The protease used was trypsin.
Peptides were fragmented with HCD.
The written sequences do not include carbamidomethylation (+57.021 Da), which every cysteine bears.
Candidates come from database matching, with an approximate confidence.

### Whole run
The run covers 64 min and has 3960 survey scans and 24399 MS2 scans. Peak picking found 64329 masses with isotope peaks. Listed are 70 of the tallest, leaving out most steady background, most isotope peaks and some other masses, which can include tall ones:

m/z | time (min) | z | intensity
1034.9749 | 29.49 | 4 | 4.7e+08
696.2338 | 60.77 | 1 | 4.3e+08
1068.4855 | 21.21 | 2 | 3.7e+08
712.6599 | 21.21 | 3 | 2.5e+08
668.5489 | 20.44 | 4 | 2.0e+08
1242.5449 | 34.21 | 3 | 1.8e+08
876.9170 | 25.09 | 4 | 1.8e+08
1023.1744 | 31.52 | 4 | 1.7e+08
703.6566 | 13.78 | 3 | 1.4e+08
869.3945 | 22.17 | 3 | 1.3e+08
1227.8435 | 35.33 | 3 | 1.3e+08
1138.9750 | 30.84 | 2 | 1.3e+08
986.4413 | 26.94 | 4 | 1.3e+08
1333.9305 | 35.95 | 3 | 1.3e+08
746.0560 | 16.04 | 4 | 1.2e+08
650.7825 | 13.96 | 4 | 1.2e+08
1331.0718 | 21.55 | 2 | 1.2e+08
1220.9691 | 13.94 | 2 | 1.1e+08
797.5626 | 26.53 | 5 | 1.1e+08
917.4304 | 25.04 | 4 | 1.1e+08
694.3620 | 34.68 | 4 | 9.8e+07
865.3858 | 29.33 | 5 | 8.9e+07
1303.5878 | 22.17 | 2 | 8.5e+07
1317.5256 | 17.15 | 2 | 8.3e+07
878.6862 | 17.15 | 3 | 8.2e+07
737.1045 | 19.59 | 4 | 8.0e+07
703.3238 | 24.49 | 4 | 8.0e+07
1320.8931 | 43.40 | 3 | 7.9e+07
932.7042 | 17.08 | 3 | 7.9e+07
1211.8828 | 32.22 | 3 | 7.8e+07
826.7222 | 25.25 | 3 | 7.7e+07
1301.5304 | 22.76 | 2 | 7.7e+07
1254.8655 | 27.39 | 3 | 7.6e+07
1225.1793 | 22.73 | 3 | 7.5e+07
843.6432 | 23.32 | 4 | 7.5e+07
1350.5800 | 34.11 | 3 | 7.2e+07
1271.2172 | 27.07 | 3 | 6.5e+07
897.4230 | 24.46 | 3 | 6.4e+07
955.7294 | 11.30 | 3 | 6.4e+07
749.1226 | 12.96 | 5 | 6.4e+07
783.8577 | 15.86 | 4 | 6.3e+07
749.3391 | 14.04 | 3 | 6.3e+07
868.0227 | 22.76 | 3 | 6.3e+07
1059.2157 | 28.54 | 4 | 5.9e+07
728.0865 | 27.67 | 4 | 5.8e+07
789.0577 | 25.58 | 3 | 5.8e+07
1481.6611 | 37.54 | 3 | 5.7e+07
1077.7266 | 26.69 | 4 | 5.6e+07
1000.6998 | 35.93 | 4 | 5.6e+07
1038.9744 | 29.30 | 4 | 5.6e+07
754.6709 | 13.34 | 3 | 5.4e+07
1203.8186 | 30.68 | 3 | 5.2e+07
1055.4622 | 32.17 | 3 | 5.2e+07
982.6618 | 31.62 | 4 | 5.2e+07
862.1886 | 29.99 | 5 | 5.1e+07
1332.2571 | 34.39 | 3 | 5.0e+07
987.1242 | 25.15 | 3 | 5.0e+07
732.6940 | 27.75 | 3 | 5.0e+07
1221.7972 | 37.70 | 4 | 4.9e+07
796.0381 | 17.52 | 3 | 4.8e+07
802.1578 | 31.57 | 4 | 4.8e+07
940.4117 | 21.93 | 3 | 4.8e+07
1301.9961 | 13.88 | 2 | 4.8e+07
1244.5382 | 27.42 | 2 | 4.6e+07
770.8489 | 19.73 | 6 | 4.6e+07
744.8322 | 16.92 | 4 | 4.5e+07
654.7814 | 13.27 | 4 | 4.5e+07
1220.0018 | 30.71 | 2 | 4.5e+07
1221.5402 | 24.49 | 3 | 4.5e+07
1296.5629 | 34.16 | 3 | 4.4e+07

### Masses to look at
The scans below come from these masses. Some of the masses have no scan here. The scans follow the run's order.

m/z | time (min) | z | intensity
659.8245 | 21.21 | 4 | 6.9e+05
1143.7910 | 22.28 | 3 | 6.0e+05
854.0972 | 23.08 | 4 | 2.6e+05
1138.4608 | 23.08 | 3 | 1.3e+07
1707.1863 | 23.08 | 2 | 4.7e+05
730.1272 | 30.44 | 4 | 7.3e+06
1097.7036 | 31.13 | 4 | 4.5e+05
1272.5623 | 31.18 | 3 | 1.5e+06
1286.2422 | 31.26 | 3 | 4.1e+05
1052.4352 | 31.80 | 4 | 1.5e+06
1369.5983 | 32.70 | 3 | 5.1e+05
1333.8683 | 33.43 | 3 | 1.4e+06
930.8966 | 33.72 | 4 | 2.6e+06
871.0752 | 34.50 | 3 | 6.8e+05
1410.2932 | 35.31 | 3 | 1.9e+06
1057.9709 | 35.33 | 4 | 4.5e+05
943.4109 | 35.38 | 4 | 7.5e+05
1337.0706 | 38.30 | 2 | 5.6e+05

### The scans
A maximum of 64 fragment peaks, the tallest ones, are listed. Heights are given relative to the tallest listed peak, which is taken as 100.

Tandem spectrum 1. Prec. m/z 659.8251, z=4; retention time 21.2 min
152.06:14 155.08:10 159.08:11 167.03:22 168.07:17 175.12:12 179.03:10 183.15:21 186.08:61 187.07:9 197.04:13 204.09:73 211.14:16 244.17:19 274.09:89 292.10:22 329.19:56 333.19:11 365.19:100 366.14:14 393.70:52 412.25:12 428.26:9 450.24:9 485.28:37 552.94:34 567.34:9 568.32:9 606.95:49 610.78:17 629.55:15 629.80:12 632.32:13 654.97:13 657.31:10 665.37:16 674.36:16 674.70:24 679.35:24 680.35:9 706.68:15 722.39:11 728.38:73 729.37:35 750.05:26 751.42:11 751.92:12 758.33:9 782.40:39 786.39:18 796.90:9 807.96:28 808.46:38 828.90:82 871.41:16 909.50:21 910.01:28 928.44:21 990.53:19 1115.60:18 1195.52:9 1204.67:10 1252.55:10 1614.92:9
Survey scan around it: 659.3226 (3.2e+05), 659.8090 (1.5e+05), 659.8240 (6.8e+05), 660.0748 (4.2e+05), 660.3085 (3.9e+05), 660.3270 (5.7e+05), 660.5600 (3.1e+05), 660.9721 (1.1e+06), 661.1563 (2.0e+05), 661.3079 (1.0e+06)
ID: no reliable match

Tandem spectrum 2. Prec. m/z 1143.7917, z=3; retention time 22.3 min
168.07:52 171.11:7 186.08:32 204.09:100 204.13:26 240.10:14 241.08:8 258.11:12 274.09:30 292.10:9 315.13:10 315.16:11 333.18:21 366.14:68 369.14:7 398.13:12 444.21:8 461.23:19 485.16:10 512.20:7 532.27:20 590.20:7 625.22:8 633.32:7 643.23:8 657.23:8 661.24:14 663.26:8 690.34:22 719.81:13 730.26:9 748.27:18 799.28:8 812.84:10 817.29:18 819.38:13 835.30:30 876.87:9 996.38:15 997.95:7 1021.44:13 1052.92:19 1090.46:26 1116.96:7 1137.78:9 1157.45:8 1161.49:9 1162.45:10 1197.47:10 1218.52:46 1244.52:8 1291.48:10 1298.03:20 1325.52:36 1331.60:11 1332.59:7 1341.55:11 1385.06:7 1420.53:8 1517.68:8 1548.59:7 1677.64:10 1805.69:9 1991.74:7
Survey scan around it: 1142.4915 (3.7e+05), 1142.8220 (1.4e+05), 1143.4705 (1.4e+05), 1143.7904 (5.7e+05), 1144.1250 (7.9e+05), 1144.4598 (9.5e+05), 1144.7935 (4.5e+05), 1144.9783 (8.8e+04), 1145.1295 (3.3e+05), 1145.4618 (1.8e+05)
ID: no peptide assigned

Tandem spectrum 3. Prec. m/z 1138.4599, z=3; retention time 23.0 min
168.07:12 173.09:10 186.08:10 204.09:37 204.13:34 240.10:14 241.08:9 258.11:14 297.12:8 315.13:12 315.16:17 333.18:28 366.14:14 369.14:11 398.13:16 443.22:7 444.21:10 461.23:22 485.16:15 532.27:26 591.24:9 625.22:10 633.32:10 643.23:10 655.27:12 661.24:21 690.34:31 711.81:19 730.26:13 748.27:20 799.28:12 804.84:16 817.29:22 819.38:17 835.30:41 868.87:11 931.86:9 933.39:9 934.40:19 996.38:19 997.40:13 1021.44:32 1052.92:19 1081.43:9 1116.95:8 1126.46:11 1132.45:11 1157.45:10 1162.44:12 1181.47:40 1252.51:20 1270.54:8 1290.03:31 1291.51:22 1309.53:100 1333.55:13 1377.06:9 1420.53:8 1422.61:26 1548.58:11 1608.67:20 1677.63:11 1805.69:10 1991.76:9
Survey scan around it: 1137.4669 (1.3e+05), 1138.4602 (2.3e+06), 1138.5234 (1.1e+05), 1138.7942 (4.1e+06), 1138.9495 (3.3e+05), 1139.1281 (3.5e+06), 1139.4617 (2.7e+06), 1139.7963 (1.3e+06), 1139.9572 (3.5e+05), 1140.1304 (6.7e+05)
ID: EGGGDSSASSPTEEEQEQGEIGACSDEGTAQEGK
Certainty: 99%
Other candidates: none in contention
Interpreted peaks: 173.09: int. TA | 204.13: y2 | 240.10: int. EQ-H2O | 258.11: int. EQ | 297.12: int. EQG-H2O | 315.13: int. EQG | 315.16: y3-H2O | 333.18: y3 | 398.13: b5-H2O | 443.22: y4-H2O | 444.21: y4-NH3 | 461.23: y4 | 485.16: b6-H2O | 532.27: y5 | 591.24: y11++ | 633.32: y6 | 643.23: b8-H2O | 655.27: y13++ | 661.24: b8 | 690.34: y7 | 711.81: y14++ | 730.26: b9-H2O | 748.27: b9 | 804.84: y16++ | 817.29: b10-H2O | 819.38: y8 | 835.30: b10 | 868.87: y17++ | 933.39: y18++ | 934.40: y9 | 1021.44: y10 | 1126.46: y21++ | 1132.45: p-H2O+++ | 1162.44: b13 | 1181.47: y11 | 1252.51: y12 | 1290.03: y24++ | 1309.53: y13 | 1333.55: y25++ | 1377.06: y26++ | 1420.53: b15 | 1422.61: y14 | 1548.58: b16 | 1608.67: y16 | 1677.63: b17 | 1805.69: b18 | 1991.76: b20

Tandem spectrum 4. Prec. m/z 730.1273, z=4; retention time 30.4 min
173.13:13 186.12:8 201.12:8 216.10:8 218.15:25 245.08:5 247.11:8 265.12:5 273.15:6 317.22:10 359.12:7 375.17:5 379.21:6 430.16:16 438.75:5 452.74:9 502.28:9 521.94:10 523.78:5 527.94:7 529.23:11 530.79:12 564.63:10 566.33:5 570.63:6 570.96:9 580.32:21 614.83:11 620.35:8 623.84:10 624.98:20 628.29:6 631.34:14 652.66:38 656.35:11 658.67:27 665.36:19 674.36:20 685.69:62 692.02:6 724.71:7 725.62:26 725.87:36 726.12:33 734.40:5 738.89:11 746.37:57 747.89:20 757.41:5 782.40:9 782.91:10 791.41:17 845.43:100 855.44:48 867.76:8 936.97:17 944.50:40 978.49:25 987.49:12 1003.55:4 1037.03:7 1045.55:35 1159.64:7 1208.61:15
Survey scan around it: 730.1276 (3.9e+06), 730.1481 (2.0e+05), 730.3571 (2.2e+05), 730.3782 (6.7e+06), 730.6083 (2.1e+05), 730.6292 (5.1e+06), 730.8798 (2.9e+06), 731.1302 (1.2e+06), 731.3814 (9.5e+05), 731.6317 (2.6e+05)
ID: SGKPIHHFVGVSTFSQYTVVDENAVAK
Certainty: 99%
Other candidates: none in contention
Interpreted peaks: 186.12: int. GK | 201.12: y2-NH3 | 216.10: int. SQ | 218.15: y2 | 245.08: int. DE | 247.11: int. YT-H2O | 265.12: int. YT | 273.15: b3 | 317.22: y3 | 359.12: int. DEN | 379.21: b7++ | 430.16: int. DENA | 452.74: b8++ | 502.28: b9++ | 527.94: b15+++ | 530.79: b10++ | 570.63: b16+++ | 570.96: b16+++ isotope | 580.32: b11++ | 614.83: b12-H2O++ | 620.35: b6 | 623.84: b12++ | 624.98: b17+++ | 631.34: y6 | 658.67: b18+++ | 665.36: b13-H2O++ | 674.36: b13++ | 724.71: b20+++ | 725.62: p-H2O++++ | 725.87: p-NH3++++ | 726.12: p-NH3++++ isotope | 738.89: b14-H2O++ | 746.37: y7 | 747.89: b14++ | 757.41: b7 | 782.40: b15-H2O++ | 782.91: b15-H2O++ isotope | 791.41: b15++ | 845.43: y8 | 855.44: b16++ | 867.76: b24+++ | 936.97: b17++ | 944.50: y9 | 978.49: b18-H2O++ | 987.49: b18++ | 1003.55: b9 | 1037.03: b19++ | 1045.55: y10 | 1159.64: b11 | 1208.61: y11

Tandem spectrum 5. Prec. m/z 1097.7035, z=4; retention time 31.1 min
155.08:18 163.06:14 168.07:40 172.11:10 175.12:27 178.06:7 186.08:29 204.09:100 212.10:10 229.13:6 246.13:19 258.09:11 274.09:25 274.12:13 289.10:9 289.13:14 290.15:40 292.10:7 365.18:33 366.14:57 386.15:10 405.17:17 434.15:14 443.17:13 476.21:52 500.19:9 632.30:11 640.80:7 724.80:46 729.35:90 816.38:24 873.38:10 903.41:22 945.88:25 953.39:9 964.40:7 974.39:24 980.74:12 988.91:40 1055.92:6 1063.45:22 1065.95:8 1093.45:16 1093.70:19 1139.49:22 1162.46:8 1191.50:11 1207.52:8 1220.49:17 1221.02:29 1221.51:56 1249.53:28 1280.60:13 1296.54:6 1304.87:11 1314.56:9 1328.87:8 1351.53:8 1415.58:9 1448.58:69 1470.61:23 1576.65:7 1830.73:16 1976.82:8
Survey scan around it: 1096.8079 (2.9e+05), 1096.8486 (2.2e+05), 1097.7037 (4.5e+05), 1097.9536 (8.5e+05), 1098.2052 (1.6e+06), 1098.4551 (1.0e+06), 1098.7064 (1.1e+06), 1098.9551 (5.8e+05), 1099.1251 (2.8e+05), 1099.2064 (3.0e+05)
ID: CLCKPNFQGTHCELCAPGFYGPGCQPCQCSSPGVADDR
Certainty: 99%
Other candidates: none in contention
Interpreted peaks: 155.08: int. PG | 175.12: y1 | 212.10: int. PN | 246.13: a2 | 258.09: int. PC | 274.12: b2 | 289.10: int. CQ | 289.13: int. CK | 290.15: y2 | 365.18: y7++ | 386.15: int. CQP | 405.17: y3 | 434.15: b3 | 443.17: int. PGCQ | 476.21: y4 | 632.30: y6 | 724.80: y13++ | 729.35: y7 | 816.38: y8 | 873.38: b14++ | 903.41: y9 | 945.88: y17++ | 953.39: b15++ | 974.39: y18++ | 980.74: b25+++ | 988.91: b16++ | 1055.92: y19++ | 1063.45: y10 | 1065.95: b18++ | 1093.45: p-NH3++++ | 1139.49: b19++ | 1162.46: b29+++ | 1191.50: y11 | 1220.49: b31+++ | 1221.02: b20++ | 1249.53: b21++ | 1304.87: b34+++ | 1351.53: y12 | 1448.58: y13 | 1470.61: b25++ | 1576.65: y14 | 1976.82: b16

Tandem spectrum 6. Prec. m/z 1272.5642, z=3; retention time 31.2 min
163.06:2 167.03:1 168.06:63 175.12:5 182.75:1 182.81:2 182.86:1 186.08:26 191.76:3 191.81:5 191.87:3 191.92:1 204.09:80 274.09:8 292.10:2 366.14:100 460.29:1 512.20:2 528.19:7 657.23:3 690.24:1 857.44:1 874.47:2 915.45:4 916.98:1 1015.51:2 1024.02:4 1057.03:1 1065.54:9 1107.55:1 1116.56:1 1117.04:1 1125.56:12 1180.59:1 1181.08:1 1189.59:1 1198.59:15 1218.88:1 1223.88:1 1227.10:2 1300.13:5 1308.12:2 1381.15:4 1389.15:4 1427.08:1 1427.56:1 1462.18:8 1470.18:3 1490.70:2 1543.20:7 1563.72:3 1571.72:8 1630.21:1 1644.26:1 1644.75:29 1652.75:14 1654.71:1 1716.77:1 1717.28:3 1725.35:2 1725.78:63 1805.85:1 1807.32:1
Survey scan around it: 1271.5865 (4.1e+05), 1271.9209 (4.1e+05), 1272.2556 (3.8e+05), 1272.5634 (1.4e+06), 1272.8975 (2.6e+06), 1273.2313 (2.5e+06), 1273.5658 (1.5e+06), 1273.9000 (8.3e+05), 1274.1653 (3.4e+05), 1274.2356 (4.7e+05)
ID: no confident match

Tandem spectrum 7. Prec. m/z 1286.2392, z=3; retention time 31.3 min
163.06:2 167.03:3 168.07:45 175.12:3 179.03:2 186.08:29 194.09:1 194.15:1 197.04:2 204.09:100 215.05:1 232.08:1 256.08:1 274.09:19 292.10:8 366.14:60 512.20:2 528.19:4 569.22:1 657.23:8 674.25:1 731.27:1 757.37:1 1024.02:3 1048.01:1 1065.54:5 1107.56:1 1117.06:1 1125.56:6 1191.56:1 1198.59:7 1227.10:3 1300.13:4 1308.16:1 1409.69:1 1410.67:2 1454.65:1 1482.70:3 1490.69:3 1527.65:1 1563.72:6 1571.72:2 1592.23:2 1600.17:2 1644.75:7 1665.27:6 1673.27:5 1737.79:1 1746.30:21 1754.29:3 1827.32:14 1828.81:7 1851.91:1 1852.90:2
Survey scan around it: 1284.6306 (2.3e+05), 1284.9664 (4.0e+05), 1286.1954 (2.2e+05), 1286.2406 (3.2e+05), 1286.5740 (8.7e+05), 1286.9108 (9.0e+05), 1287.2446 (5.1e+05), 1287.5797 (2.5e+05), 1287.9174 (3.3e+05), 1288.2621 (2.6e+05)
ID: no reliable match

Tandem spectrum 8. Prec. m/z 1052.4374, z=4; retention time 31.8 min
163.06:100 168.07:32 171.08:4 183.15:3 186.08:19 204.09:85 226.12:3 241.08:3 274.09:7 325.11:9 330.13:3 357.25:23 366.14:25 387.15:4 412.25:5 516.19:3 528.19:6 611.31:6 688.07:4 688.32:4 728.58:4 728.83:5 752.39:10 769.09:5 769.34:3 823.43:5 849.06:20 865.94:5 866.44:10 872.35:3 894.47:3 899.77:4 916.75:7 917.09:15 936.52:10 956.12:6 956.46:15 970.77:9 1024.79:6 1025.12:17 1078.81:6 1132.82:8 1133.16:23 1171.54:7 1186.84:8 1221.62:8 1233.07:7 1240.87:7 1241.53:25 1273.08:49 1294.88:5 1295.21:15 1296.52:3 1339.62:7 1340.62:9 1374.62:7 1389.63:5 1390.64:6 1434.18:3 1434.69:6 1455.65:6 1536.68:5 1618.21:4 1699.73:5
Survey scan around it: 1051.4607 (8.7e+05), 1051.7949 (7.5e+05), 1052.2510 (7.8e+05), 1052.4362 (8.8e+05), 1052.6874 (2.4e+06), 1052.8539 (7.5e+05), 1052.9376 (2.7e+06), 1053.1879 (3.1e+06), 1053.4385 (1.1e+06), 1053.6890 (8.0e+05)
ID: unassigned

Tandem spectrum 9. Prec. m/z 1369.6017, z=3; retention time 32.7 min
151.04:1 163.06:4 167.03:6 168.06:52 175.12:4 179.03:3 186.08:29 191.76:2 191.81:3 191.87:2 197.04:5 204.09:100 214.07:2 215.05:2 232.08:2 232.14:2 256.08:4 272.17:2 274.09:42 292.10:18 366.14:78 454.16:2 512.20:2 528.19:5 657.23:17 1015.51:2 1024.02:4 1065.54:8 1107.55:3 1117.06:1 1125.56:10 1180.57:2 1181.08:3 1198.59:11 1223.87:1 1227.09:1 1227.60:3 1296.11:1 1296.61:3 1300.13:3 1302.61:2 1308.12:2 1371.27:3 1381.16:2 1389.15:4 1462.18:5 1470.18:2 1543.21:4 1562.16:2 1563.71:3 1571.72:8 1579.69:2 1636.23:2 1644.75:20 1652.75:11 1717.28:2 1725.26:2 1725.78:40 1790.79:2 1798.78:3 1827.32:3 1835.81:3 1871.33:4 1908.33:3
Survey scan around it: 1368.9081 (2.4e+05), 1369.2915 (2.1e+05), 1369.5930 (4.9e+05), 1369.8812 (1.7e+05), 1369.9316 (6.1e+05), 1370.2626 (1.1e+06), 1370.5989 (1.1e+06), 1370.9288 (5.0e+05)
ID: no confident match

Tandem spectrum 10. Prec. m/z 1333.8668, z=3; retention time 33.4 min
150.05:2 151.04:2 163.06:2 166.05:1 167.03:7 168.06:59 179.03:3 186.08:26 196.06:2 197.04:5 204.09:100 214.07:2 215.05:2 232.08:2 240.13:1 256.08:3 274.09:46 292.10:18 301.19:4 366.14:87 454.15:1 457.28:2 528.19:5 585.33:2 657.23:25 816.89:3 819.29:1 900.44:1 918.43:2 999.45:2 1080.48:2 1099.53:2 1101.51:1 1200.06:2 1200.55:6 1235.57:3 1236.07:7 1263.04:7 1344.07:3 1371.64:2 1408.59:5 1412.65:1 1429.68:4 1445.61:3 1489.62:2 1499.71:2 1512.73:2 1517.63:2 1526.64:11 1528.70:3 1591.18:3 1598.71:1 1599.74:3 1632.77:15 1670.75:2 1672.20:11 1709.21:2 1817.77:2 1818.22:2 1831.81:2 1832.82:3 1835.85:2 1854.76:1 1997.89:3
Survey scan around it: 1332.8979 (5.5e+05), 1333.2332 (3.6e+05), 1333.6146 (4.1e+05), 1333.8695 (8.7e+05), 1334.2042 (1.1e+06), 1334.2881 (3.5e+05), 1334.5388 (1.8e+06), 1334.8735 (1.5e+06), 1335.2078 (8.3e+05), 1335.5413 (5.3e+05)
ID: no reliable match

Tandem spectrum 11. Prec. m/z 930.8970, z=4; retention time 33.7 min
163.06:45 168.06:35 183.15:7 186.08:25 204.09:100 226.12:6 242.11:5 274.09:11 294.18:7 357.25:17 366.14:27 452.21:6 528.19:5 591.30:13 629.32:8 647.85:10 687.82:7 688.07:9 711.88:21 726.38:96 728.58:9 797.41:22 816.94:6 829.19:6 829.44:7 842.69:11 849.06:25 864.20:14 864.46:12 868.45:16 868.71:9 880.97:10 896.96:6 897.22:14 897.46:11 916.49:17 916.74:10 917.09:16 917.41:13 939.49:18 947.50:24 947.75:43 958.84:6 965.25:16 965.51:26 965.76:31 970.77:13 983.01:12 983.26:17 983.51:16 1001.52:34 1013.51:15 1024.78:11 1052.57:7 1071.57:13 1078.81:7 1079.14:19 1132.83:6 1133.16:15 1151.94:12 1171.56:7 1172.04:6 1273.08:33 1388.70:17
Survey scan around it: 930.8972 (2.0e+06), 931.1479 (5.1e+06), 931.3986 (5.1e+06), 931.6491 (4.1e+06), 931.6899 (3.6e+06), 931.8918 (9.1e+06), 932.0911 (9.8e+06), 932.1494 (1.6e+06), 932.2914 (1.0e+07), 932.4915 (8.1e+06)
ID: unidentified

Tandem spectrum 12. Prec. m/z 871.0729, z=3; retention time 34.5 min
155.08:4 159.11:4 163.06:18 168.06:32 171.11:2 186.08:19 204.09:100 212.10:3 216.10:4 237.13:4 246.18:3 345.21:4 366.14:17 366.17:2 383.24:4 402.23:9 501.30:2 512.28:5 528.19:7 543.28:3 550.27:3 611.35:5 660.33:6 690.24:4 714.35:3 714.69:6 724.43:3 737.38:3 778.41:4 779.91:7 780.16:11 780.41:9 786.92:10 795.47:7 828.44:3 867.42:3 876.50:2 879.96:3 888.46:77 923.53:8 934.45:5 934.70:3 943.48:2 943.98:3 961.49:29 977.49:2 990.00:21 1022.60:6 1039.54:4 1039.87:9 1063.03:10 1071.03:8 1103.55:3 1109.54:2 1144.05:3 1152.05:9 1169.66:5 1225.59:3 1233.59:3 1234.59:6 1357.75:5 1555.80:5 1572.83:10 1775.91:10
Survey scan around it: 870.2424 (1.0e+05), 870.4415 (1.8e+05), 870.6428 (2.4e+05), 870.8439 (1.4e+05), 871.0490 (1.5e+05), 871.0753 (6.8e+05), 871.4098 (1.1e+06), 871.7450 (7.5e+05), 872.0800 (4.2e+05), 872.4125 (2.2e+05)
ID: TN(+1038.38)STFVQALVEHVK
Certainty: 90%
Other candidates: none in contention
Interpreted peaks: 168.06: oxonium HexNAc-2H2O | 186.08: oxonium HexNAc-H2O | 204.09: oxonium HexNAc | 216.10: b2 | 237.13: int. HV | 246.18: y2 | 366.14: oxonium HexHexNAc | 383.24: y3 | 512.28: y4 | 528.19: oxonium Hex2HexNAc | 611.35: y5 | 660.33: Y2+++ | 714.35: Y3+++ | 714.69: Y3+++ isotope | 724.43: y6 | 786.92: Y0++ | 795.47: y7 | 888.46: Y1++ | 923.53: y8 | 961.49: Y1+Fuc++ | 990.00: Y2++ | 1022.60: y9 | 1063.03: Y2+Fuc++ | 1071.03: Y3++ | 1152.05: Y4++ | 1169.66: y10 | 1357.75: y12 | 1572.83: Y0 | 1775.91: Y1

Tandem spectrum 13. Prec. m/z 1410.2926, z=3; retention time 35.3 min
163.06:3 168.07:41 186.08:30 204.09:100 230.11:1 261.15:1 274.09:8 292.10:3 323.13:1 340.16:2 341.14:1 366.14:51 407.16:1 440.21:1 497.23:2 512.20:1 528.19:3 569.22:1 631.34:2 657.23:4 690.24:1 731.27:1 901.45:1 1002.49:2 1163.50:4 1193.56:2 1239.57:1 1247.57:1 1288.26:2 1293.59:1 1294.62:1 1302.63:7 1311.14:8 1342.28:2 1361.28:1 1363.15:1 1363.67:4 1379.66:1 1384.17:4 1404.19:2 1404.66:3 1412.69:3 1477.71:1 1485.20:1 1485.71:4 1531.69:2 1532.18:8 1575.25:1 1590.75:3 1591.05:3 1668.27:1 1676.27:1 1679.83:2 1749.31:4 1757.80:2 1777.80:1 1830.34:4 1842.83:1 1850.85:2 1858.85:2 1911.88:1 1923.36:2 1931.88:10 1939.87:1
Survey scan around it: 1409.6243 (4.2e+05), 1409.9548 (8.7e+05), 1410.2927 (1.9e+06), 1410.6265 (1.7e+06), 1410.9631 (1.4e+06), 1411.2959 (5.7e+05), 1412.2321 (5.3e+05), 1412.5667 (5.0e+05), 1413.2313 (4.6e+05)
ID: QTQVGIVQYGENVTHEFNLNK, glycosylated (about 1810 Da of glycan, composition uncertain), taking the precursor as the M+1 isotope peak
Certainty: 90%
Other candidates: none in contention
Interpreted peaks: 168.07: oxonium HexNAc-2H2O | 186.08: oxonium HexNAc-H2O | 204.09: oxonium HexNAc | 230.11: b2 | 261.15: y2 | 340.16: b3-H2O | 341.14: b3-NH3 | 366.14: oxonium HexHexNAc | 440.21: b4-NH3 | 497.23: b5-NH3 | 512.20: oxonium HexHexNAcFuc | 528.19: oxonium Hex2HexNAc | 901.45: y7 | 1002.49: y8 | 1311.14: Y1++ | 1384.17: Y1+Fuc++ | 1412.69: Y2++ | 1485.71: Y2+Fuc++

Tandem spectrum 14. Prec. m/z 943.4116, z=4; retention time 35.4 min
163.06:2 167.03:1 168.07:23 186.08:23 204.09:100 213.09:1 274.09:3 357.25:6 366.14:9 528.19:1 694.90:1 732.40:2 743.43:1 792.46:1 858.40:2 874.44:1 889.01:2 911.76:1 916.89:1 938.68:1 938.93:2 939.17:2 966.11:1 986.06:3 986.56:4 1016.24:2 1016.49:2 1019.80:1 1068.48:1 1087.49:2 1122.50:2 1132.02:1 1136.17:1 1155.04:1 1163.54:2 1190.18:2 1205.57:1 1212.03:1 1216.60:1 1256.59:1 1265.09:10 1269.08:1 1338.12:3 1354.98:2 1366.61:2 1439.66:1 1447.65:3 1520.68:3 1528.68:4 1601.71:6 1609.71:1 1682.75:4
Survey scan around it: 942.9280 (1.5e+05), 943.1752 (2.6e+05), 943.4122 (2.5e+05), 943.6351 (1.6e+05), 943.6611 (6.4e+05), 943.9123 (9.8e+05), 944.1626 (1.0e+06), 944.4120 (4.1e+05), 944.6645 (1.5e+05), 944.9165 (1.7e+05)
ID: none found

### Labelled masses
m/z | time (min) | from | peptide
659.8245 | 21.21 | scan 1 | unassigned
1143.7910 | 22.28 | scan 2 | unassigned
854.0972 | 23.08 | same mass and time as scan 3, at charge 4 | EGGGDSSASSPTEEEQEQGEIGACSDEGTAQEGK
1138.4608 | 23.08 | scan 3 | EGGGDSSASSPTEEEQEQGEIGACSDEGTAQEGK
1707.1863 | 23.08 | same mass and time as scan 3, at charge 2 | EGGGDSSASSPTEEEQEQGEIGACSDEGTAQEGK
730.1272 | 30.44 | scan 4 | SGKPIHHFVGVSTFSQYTVVDENAVAK
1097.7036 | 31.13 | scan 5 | CLCKPNFQGTHCELCAPGFYGPGCQPCQCSSPGVADDR
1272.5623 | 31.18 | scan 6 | unassigned
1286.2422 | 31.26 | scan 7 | unassigned
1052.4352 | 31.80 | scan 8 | unassigned
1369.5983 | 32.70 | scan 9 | unassigned
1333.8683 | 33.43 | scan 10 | unassigned
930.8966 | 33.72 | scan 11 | unassigned
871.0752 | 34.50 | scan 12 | TN(+1038.38)STFVQALVEHVK
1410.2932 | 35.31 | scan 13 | QTQVGIVQYGENVTHEFNLNK carrying about 1810 Da of N-glycan of unsettled composition, taking the precursor as the M+1 isotope peak
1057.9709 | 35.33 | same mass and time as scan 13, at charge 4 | QTQVGIVQYGENVTHEFNLNK with an N-glycan of about 1810 Da, composition not settled, taking the precursor as the M+1 isotope peak
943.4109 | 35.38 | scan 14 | unassigned
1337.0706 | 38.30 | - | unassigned